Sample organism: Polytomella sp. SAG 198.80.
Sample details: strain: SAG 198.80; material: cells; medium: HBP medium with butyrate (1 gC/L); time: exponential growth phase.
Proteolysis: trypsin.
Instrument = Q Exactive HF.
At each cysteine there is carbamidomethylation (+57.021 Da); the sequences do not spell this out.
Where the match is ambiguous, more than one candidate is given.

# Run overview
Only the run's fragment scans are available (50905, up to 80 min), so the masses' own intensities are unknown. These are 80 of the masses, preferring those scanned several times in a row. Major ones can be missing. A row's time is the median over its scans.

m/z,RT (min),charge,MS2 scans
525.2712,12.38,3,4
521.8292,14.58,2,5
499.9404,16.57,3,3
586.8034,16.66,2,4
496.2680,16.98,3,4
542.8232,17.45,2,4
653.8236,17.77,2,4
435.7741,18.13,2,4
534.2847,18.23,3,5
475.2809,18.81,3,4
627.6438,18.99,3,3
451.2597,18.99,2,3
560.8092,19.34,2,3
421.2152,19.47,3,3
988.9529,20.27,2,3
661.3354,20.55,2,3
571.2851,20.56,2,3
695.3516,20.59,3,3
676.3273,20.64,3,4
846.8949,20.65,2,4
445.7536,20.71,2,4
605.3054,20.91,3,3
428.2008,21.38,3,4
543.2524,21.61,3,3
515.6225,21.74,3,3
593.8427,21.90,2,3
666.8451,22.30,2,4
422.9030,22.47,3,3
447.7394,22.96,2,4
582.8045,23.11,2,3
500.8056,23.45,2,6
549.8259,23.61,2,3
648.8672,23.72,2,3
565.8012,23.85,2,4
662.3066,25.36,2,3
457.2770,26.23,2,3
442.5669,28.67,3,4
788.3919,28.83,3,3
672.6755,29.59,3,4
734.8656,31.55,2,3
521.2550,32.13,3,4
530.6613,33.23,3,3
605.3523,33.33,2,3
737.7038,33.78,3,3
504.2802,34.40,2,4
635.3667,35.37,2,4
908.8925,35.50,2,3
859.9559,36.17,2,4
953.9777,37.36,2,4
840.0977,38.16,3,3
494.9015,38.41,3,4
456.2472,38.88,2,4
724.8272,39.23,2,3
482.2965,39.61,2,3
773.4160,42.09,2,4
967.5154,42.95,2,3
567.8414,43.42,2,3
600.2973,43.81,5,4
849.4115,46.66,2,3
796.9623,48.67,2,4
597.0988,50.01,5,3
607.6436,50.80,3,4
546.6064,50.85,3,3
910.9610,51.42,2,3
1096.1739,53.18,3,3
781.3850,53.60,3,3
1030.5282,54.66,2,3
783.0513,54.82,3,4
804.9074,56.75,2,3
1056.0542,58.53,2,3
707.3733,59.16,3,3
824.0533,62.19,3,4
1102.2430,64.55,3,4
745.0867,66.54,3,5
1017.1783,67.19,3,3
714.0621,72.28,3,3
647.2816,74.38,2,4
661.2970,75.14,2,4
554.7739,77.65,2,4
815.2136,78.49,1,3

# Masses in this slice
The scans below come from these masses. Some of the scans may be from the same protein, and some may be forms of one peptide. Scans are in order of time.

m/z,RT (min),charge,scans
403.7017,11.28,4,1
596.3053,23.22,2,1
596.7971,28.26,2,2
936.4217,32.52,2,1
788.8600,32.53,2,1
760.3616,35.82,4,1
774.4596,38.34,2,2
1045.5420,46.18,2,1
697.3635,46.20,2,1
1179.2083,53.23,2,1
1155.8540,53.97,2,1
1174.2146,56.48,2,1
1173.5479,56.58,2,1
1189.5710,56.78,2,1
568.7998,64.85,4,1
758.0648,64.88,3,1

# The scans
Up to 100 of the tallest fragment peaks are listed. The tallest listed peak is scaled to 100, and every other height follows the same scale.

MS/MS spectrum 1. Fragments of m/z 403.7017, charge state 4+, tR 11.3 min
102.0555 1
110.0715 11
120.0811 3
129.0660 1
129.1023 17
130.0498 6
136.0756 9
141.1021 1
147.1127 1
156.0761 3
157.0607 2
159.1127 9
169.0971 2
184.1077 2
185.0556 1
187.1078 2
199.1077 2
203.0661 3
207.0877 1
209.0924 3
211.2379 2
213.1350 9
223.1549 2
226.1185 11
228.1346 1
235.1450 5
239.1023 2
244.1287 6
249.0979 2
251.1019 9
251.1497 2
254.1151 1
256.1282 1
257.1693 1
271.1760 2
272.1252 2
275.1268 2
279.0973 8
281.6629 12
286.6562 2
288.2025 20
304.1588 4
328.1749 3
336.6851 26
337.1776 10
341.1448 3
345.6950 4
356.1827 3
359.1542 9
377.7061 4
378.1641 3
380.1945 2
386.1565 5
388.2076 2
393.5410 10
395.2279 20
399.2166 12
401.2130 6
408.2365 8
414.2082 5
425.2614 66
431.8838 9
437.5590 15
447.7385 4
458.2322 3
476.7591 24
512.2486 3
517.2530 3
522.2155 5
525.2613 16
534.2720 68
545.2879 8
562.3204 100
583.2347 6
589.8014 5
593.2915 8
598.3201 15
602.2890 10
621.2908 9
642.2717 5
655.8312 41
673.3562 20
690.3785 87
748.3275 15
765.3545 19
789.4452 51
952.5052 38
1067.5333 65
Labelled peaks: Imm-H (110.07); Imm-Y (136.08); internal SV-CO (159.11); internal SV-H2O (169.10); b2-H2O (185.06); internal SV (187.11); b2 (203.07); y3²⁺ (213.14); internal HI-CO (223.15); internal VQ (228.13); internal DK (244.13); internal DY-CO (251.10); internal HI (251.15); y2-NH3 (271.18); internal HH (275.13); internal DY (279.10); y4²⁺ (281.66); y2 (288.20); y5-NH3²⁺ (337.18); y5²⁺ (345.70); internal DKD (359.15); internal DYV (378.16); internal HHI (388.21); y6²⁺ (395.23); y9³⁺ (399.22); y3-NH3 (408.24); y3 (425.26); y10³⁺ (437.56); y7²⁺ (476.76); internal DKDY (522.22); y8-H2O²⁺ (525.26); y8²⁺ (534.27); y4-NH3 (545.29); y4 (562.32); y9-NH3²⁺ (589.80); y9²⁺ (598.32); b6-H2O (642.27); y10²⁺ (655.83); y5-NH3 (673.36); y5 (690.38); y6 (789.45); y7 (952.51); y8 (1067.53)
Candidate: DSVDKDYVQHHIR - 0.99

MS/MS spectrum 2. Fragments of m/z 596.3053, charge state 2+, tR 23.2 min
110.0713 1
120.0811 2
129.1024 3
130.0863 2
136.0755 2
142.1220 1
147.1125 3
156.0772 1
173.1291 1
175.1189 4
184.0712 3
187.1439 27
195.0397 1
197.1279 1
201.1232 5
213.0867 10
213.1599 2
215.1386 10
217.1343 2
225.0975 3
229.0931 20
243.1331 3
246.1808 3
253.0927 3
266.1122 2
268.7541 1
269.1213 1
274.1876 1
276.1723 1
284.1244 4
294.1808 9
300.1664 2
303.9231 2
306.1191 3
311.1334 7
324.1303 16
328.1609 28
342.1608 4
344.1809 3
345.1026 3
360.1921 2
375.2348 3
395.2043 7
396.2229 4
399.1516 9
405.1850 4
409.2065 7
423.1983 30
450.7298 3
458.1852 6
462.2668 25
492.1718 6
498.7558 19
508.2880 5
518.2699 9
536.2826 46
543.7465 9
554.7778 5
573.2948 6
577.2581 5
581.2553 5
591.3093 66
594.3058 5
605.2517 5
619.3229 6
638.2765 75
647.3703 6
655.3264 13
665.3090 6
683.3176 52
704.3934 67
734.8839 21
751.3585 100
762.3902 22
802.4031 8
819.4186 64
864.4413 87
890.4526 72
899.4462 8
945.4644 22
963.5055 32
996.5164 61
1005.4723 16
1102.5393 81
Labelled peaks: Imm-F (120.08); y1-H2O (129.10); y1-NH3 (130.09); y1 (147.11); b2 (229.09); y2-H2O (276.17); y2 (294.18); a3 (300.17); b3-NH3 (311.13); b3 (328.16); internal GGDD (345.10); y3 (409.21); y5 (581.26); y6 (638.28); y7 (751.36); y8 (864.44); y9 (963.51)
Candidate: NNVIIGGDDFK - 0.99

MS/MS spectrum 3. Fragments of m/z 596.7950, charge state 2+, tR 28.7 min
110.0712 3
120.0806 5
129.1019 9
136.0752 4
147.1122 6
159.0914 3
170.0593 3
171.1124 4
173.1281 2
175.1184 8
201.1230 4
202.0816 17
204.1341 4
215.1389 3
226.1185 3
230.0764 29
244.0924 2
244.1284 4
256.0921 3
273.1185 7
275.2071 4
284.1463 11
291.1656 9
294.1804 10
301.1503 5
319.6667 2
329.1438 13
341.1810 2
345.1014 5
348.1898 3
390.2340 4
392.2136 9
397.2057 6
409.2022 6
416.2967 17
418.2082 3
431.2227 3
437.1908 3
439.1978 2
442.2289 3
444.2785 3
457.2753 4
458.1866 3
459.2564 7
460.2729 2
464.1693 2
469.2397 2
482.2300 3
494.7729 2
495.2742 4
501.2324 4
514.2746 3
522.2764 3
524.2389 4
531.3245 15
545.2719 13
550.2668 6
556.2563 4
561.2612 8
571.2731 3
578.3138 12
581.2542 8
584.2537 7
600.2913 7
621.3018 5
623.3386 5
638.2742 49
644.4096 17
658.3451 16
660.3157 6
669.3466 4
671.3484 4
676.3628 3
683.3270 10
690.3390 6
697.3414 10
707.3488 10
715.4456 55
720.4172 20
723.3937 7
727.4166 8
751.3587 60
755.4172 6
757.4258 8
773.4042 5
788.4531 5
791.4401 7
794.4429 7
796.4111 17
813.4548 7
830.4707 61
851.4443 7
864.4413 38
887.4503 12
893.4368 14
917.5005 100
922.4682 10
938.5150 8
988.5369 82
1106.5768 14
Relative to scan 2, this peptide measures about 0.98 Da heavier. Recurring here: scan 2's y1, y2, y3, y5, y6, y7 and y8. Moved by the same mass: scan 2's b2 to 230.08, b3 to 329.14.
Labelled peaks: Imm-F (120.08); y1-H2O (129.10); y1 (147.11); a2 (202.08); b2 (230.08); y2 (294.18); a3 (301.15); b3 (329.14); internal GGDD (345.10); y3 (409.20); b4 (442.23); y5 (581.25); y6 (638.27); b7 (669.35); y7 (751.36); y8 (864.44)
Candidate: NN[Deamidated]VIIGGDDFK - 0.75 / N[Deamidated]NVIIGGDDFK - 0.25

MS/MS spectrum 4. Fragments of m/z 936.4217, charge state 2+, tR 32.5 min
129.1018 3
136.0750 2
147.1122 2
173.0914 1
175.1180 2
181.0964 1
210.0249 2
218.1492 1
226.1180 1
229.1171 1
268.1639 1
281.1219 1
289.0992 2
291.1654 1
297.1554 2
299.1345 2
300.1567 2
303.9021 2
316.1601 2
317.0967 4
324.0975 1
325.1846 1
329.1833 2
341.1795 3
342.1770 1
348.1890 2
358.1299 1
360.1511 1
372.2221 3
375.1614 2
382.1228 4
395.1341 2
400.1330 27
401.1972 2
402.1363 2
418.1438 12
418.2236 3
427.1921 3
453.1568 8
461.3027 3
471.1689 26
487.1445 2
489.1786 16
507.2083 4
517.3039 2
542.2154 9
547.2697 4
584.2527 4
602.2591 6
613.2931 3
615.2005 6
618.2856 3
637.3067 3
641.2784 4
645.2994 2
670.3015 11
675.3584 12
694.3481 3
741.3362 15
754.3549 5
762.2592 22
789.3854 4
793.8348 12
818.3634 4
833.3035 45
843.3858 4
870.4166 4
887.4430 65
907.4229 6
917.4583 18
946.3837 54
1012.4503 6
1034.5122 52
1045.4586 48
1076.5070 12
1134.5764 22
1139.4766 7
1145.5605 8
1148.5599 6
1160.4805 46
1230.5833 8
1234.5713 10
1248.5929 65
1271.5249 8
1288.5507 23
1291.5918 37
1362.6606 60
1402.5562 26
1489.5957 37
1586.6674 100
Labelled peaks: none
Candidate: no confident match

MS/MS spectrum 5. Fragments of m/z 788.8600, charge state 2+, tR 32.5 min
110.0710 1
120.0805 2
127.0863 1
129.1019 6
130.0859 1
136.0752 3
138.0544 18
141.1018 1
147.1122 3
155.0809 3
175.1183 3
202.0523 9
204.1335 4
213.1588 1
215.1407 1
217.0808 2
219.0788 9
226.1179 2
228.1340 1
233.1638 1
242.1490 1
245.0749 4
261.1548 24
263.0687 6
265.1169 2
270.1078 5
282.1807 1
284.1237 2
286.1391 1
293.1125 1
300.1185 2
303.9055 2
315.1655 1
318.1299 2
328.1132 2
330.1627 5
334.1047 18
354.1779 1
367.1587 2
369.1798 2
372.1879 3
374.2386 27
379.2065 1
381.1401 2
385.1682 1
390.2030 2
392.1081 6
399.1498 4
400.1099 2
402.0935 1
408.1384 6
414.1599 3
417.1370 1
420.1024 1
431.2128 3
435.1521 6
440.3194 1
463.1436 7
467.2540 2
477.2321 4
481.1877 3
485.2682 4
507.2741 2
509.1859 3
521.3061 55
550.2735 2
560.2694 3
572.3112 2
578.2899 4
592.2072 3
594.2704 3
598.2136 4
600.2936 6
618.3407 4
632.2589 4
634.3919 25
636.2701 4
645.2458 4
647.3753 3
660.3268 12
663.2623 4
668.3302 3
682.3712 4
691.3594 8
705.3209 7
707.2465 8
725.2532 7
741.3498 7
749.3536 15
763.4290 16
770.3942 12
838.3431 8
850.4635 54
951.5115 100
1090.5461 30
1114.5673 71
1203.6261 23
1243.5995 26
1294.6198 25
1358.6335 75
Labelled peaks: Imm-F (120.08); y1-H2O (129.10); y1-NH3 (130.09); Imm-Y (136.08); y1 (147.11); b2-CH4SO (155.08); y2 (204.13); internal SE (217.08); b2 (219.08); internal LGG (228.13); internal DE (245.07); y3 (261.15); internal M[Oxidation]D (263.07); internal YT (265.12); b3-CH4SO (270.11); internal EY (293.11); internal TSE-H2O (300.12); internal TSE (318.13); internal SEI (330.16); b3 (334.10); internal EIF-H2O (372.19); y4 (374.24); internal EIF (390.20); internal M[Oxidation]DE (392.11); b4-CH4SO (399.15); internal DEY (408.14); internal TSEI (431.21); a4 (435.15); b4 (463.14); y9-H2O²⁺ (467.25); internal SEIF (477.23); internal EYTS (481.19); internal DEYT (509.19); y5 (521.31); y6 (634.39); b6-CH4SO (663.26); y7 (763.43); y8 (850.46); y9 (951.51); y10 (1114.57); y12 (1358.63)
Candidate: AM[Oxidation]DEYTSEIFLGGK - 0.99

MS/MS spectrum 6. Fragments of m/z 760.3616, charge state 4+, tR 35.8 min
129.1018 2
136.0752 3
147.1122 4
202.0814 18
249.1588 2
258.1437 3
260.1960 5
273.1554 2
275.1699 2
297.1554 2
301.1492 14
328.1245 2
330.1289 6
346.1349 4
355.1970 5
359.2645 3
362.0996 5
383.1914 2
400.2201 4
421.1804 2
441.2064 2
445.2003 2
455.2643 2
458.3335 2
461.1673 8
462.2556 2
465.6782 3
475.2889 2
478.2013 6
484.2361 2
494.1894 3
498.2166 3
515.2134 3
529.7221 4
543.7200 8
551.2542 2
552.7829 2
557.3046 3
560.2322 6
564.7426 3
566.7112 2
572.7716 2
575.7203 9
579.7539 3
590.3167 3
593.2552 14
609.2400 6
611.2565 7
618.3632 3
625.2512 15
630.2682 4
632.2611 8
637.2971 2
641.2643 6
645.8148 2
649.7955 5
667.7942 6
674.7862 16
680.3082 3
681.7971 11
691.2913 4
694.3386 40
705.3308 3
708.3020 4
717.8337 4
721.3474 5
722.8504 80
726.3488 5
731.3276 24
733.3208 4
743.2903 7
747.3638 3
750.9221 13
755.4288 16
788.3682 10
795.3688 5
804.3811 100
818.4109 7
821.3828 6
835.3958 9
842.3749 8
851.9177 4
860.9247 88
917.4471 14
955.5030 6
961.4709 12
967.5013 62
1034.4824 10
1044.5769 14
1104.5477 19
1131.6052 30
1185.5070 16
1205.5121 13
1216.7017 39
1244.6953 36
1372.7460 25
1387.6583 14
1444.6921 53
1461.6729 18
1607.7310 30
Labelled peaks: y1-H2O (129.10); Imm-Y (136.08); y1 (147.11); b2 (202.08); y2 (260.20); a3 (273.16); b3 (301.15); internal VDD (330.13); internal GSNS (346.13); y3 (359.26); internal DDM (362.10); b4-NH3 (383.19); b4 (400.22); internal PGEH (421.18); y4 (458.33); internal VDDM (461.17); b5-NH3 (498.22); y9²⁺ (552.78); internal PDHCV (609.24); y5 (618.36); b6 (630.27); y11-NH3²⁺ (637.30); y11²⁺ (645.81); y12²⁺ (694.34); y13²⁺ (722.85); y6 (755.43); y14-H2O²⁺ (795.37); y14²⁺ (804.38); b8-H2O (842.37); y15-H2O²⁺ (851.92); y15²⁺ (860.92); y8 (967.50); y9 (1104.55); b12 (1205.51); y13 (1444.69)
Candidate: SNVVDDMVGSNSILYGPGEHPDHCVVIK - 0.99

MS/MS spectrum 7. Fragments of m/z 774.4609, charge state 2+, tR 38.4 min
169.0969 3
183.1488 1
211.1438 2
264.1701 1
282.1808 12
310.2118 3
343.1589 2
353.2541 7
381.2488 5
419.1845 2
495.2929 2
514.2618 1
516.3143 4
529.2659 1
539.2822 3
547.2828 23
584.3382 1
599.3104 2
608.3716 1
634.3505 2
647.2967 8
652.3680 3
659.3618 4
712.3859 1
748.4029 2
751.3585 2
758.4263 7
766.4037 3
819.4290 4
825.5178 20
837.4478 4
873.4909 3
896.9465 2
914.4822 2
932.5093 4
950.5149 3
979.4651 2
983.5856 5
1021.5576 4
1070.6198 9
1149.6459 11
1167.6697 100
Labelled peaks: b2 (169.10); internal PL-CO (183.15); internal PL (211.14); b3-H2O (264.17); b3 (282.18); internal PLV (310.21); internal PSGT (343.16); a4 (353.25); b4 (381.25); internal PVINA (495.29); y5 (516.31); internal PSGTPV (539.28); y12²⁺ (584.34); internal PVINAL (608.37); y8 (825.52); y10 (983.59); y11 (1070.62); y12 (1167.67)
Candidate: APLVPSGTPVINALAK - 0.90

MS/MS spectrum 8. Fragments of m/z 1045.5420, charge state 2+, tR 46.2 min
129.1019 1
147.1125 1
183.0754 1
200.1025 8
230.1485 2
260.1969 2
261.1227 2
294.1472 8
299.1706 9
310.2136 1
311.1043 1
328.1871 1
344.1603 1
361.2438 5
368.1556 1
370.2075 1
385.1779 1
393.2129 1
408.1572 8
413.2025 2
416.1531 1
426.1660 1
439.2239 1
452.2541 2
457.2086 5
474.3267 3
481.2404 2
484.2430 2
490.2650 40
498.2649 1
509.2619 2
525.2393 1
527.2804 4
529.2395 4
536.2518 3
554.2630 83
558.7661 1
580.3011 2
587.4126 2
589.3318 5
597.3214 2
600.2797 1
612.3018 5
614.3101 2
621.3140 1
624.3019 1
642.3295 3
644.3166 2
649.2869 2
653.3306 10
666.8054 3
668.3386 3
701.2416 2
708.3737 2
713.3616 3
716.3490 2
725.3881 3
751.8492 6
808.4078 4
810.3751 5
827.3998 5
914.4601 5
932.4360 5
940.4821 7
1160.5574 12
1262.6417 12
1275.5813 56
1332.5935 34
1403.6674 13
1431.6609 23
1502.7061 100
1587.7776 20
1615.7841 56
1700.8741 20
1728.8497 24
Labelled peaks: y1-H2O (129.10); y1 (147.11); b2-NH3 (183.08); b2 (200.10); y2-CH4SO (230.15); y2 (294.15); b3 (299.17); internal LVP (310.21); internal VLD (328.19); internal LQQ (370.21); y3-CH4SO (393.21); internal PYM[Oxidation] (408.16); internal DWN (416.15); y3 (457.21); y4-CH4SO (490.27); internal LQQQ (498.26); b5 (527.28); internal LDWN (529.24); y4-H2O (536.25); y4 (554.26); y5-CH4SO (589.33); y5 (653.33); b6 (713.36); b7-NH3 (810.38); b7 (827.40); b8 (940.48)
Candidate: AQVLDWNLQQQLVPYM[Oxidation]K - 0.99

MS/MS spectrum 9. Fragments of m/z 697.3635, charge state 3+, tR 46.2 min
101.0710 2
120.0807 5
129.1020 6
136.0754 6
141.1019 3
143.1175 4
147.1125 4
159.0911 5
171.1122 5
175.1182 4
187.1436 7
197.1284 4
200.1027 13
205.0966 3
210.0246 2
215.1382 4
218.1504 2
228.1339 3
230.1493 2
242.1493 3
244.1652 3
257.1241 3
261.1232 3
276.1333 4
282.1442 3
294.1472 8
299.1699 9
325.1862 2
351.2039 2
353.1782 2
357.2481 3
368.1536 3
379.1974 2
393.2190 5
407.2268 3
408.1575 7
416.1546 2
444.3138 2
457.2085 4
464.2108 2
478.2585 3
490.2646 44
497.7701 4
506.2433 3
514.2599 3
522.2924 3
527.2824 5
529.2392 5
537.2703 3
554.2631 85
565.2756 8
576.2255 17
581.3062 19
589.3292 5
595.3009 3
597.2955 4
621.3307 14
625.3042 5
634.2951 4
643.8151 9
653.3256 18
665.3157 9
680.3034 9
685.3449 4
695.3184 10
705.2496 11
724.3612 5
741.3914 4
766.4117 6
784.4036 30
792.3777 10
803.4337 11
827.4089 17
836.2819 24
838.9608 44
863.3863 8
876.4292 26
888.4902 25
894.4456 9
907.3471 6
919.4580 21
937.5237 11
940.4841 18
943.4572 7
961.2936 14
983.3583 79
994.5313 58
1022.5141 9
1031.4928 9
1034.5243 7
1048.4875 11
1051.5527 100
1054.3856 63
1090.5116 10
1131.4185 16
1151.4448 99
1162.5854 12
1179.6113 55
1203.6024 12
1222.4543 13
Same neutral mass as scan 8, in a different charge state and at about the same time. The peaks in common include scan 8's b5, b7, b8, y1, y2, y3, y4 and y5.
Labelled peaks: Imm-Q (101.07); y1-H2O (129.10); Imm-Y (136.08); y1 (147.11); Imm-W (159.09); b2 (200.10); y2-CH4SO (230.15); b3-NH3 (282.14); y2 (294.15); b3 (299.17); y3 (457.21); y4-CH4SO (490.26); b5 (527.28); y4 (554.26); y5-CH4SO (589.33); y5 (653.33); y6 (766.41); b7 (827.41); b8 (940.48); y8 (1022.51)
Candidate: AQVLDWNLQQQLVPYM[Oxidation]K - 0.99

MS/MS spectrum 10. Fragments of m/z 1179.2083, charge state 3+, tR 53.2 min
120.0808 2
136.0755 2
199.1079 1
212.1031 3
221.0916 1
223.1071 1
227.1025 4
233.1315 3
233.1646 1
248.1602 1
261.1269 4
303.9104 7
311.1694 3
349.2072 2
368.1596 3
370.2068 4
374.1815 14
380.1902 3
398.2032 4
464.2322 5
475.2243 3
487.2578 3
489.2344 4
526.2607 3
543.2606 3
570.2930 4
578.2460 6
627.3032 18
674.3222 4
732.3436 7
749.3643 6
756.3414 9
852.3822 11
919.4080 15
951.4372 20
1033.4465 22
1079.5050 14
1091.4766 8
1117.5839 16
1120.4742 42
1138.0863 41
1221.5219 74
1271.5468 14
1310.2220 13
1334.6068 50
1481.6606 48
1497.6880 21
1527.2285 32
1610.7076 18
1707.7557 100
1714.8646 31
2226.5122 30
Labelled peaks: Imm-F (120.08); Imm-Y (136.08); internal TP (199.11); internal PN (212.10); internal PE (227.10); a2 (233.13); y2 (248.16); b2 (261.13); internal PNV (311.17); y3 (349.21); internal SPNV (398.20); y4 (464.23); b4 (489.23); y5 (627.30); y12-H2O²⁺ (732.34); y6 (756.34); b7 (852.38); y7 (919.41); b8 (951.44); y8 (1033.45); b9 (1079.51); y9 (1120.47); y10 (1221.52); y11 (1334.61); y12 (1481.66); y13 (1610.71); y14 (1707.76)
Candidate: M[Oxidation]LLDSFEVQSPNVSYTPEFITSNYEYDTTK via the M+1 peak - 0.90 / M[Oxidation]LLDSFEVQSPN[Deamidated]VSYTPEFITSNYEYDTTK - 0.10

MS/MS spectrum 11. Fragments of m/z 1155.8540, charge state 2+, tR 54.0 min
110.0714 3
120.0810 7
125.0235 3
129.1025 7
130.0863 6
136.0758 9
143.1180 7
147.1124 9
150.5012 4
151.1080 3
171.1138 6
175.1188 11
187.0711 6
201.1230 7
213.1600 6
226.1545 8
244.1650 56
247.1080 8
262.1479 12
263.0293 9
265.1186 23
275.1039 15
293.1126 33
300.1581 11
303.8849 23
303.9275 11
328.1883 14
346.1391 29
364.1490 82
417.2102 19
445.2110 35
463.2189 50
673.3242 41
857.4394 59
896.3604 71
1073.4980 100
Labelled peaks: none
Candidate: unidentified

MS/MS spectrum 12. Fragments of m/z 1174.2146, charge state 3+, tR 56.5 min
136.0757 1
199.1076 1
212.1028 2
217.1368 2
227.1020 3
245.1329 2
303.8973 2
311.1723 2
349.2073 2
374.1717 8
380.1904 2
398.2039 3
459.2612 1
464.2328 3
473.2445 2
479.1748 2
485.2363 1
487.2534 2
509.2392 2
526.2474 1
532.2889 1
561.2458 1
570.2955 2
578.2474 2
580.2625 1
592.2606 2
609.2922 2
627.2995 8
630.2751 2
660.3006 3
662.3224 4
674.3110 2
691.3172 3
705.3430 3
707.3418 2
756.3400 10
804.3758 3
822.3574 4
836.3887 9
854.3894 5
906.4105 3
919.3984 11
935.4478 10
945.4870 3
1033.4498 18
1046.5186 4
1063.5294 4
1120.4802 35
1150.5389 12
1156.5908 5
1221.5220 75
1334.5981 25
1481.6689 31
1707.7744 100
Labelled peaks: Imm-Y (136.08); internal TP (199.11); internal PN (212.10); a2 (217.14); internal PE (227.10); b2 (245.13); internal PNV (311.17); y3 (349.21); internal PEF (374.17); internal SPNV (398.20); y4 (464.23); b4 (473.24); internal DSFE (479.17); internal PEFI (487.25); y5-H2O (609.29); y5 (627.30); b6 (707.34); y6 (756.34); b7 (836.39); y14²⁺ (854.39); y7 (919.40); b8 (935.45); y8 (1033.45); b9 (1063.53); y9 (1120.48); b10 (1150.54); y10 (1221.52); y11 (1334.60); y12 (1481.67); y14 (1707.77)
Candidate: MLLDSFEVQSPNVSYTPEFITSNYEYDTTK via the M+2 peak - 0.95

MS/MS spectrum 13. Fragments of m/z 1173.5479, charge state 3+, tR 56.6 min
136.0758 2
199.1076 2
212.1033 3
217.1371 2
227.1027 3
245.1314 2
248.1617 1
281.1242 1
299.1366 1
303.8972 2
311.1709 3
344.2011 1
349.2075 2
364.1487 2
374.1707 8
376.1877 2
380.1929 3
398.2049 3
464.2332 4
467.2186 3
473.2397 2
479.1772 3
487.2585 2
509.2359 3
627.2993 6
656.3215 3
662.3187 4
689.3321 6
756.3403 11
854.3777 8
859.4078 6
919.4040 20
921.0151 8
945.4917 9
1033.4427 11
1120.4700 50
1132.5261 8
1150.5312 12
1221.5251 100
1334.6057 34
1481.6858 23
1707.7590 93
Labelled peaks: Imm-Y (136.08); internal TP (199.11); internal PN (212.10); a2 (217.14); internal PE (227.10); b2 (245.13); y2 (248.16); internal SPN-H2O (281.12); internal SPN (299.14); internal PNV (311.17); y3 (349.21); internal SFE (364.15); internal PEF (374.17); internal FEV (376.19); internal SPNV (398.20); y4 (464.23); b4 (473.24); internal DSFE (479.18); y5 (627.30); b6-H2O (689.33); y6 (756.34); y14²⁺ (854.38); y7 (919.40); y8 (1033.44); y9 (1120.47); b10-H2O (1132.53); b10 (1150.53); y10 (1221.53); y11 (1334.61); y12 (1481.69); y14 (1707.76)
Candidate: MLLDSFEVQSPNVSYTPEFITSNYEYDTTK - 0.99

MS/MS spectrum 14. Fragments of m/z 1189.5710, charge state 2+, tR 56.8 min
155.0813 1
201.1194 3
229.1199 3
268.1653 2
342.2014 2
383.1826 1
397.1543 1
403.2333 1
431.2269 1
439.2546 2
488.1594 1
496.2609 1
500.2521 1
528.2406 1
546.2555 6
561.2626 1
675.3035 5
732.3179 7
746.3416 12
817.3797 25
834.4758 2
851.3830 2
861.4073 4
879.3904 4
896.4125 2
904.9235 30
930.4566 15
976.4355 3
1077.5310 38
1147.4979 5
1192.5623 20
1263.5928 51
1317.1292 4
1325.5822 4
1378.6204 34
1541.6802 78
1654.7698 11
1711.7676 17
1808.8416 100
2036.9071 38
Labelled peaks: internal PG (155.08); b2 (229.12); internal PGI (268.17); b3 (342.20); internal FIAA (403.23); internal PGIY (431.23); b4 (439.25); internal PMPGI (496.26); internal PGIYD (546.26); y4 (561.26); y5 (675.30); y6 (746.34); y7 (817.38); y16-NH3²⁺ (896.41); y16²⁺ (904.92); y8 (930.46); y9 (1077.53); y10 (1192.56); y11 (1263.59); y12 (1378.62); y13 (1541.68); y14 (1654.77); y16 (1808.84)
Candidate: DLLPMPGIYDADFIAANQEER - 0.99

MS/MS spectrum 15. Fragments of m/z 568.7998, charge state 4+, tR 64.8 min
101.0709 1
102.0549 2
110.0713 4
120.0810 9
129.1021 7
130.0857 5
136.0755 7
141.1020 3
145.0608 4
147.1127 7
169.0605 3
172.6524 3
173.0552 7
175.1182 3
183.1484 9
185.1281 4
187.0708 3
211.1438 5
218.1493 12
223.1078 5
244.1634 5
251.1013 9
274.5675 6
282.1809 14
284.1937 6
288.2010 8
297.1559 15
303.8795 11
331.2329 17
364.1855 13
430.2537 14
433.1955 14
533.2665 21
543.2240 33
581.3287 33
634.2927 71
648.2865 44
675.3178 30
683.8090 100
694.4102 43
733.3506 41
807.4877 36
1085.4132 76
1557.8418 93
Labelled peaks: Imm-E (102.05); Imm-H (110.07); Imm-F (120.08); y1-H2O (129.10); y1-NH3 (130.09); Imm-Y (136.08); a2 (145.06); y1 (147.11); internal GE-H2O (169.06); b2 (173.06); internal PI-CO (183.15); internal IA (185.13); internal GE (187.07); internal PI (211.14); y2 (218.15); internal SY-CO (223.11); internal SY (251.10); internal PIA (282.18); internal IAV (284.19); y3 (331.23); internal LSY (364.19); b10²⁺ (543.22); y5 (581.33); b12²⁺ (648.29); b13²⁺ (683.81); y6 (694.41); b14²⁺ (733.35); y7 (807.49)
Candidate: DGESAFHGFHPIAVLLSYLAK - 0.99

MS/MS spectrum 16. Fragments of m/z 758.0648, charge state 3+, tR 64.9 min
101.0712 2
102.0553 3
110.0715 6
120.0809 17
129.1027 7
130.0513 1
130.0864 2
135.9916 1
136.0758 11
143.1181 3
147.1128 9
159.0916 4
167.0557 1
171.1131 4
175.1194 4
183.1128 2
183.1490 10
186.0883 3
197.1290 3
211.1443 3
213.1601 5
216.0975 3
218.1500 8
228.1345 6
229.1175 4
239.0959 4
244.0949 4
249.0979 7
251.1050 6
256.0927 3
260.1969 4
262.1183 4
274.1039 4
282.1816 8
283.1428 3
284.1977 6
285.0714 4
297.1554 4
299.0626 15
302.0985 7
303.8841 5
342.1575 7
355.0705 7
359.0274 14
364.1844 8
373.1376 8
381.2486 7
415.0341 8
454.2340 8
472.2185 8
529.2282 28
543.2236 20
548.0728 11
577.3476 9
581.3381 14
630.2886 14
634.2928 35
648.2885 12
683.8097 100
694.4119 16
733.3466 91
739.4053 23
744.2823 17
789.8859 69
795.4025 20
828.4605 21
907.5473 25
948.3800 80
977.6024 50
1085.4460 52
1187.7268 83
Same neutral mass as scan 15, in a different charge state and at about the same time. The peaks in common include that scan's b10²⁺, b12²⁺, b13²⁺, b14²⁺, y1, y2 and y6.
Labelled peaks: Imm-E (102.06); Imm-H (110.07); Imm-F (120.08); y1-H2O (129.10); y1-NH3 (130.09); Imm-Y (136.08); internal AV-CO (143.12); y1 (147.11); internal AV (171.11); internal PI-CO (183.15); internal PI (211.14); internal VL (213.16); y2 (218.15); a3 (274.10); internal PIA (282.18); internal IAV (284.20); b3 (302.10); internal FHG (342.16); internal LSY (364.18); internal PIAV (381.25); b10²⁺ (543.22); b12²⁺ (648.29); b13²⁺ (683.81); y6 (694.41); b14²⁺ (733.35); b7 (744.28); b15²⁺ (789.89); b9 (948.38); y9 (977.60); b10 (1085.45); y11 (1187.73)
Candidate: DGESAFHGFHPIAVLLSYLAK - 0.98

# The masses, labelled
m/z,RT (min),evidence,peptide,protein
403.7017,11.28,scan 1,DSVDKDYVQHHIR,NADPH--hemoprotein reductase (A0A7S0YGA9)
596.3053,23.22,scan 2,NNVIIGGDDFK,inositol-3-phosphate synthase (A0A7S0VHK9)
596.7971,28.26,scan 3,NN[Deamidated]VIIGGDDFK (site uncertain),inositol-3-phosphate synthase (A0A7S0VHK9)
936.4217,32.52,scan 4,no label,-
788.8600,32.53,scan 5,AM[Oxidation]DEYTSEIFLGGK,inositol-3-phosphate synthase (A0A7S0VHK9)
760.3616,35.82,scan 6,SNVVDDMVGSNSILYGPGEHPDHCVVIK,inositol-3-phosphate synthase (A0A7S0VHK9)
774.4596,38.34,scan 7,APLVPSGTPVINALAK,inositol-3-phosphate synthase (A0A7S0VHK9)
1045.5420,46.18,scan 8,AQVLDWNLQQQLVPYM[Oxidation]K,inositol-3-phosphate synthase (A0A7S0VHK9)
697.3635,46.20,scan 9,AQVLDWNLQQQLVPYM[Oxidation]K,inositol-3-phosphate synthase (A0A7S0VHK9)
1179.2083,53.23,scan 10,M[Oxidation]LLDSFEVQSPNVSYTPEFITSNYEYDTTK via the M+1 peak,inositol-3-phosphate synthase (A0A7S0VHK9)
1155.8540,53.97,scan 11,no label,-
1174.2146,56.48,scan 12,MLLDSFEVQSPNVSYTPEFITSNYEYDTTK via the M+2 peak,inositol-3-phosphate synthase (A0A7S0VHK9)
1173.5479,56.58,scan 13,MLLDSFEVQSPNVSYTPEFITSNYEYDTTK,inositol-3-phosphate synthase (A0A7S0VHK9)
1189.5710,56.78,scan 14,DLLPMPGIYDADFIAANQEER,inositol-3-phosphate synthase (A0A7S0VHK9)
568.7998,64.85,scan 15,DGESAFHGFHPIAVLLSYLAK,inositol-3-phosphate synthase (A0A7S0VHK9)
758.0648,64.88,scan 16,DGESAFHGFHPIAVLLSYLAK,inositol-3-phosphate synthase (A0A7S0VHK9)

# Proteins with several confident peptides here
- Scans 2, 3, 5, 6, 7, 8, 9, 10, 12, 13, 14, 15 and 16: 8 peptides of inositol-3-phosphate synthase (PPAR00522_LOCUS19933, A0A7S0VHK9, Polytomella parva). These scans cover residues 1-30, 153-190, 295-305, 357-384, 395-408 and 445-481 of its 508 residues.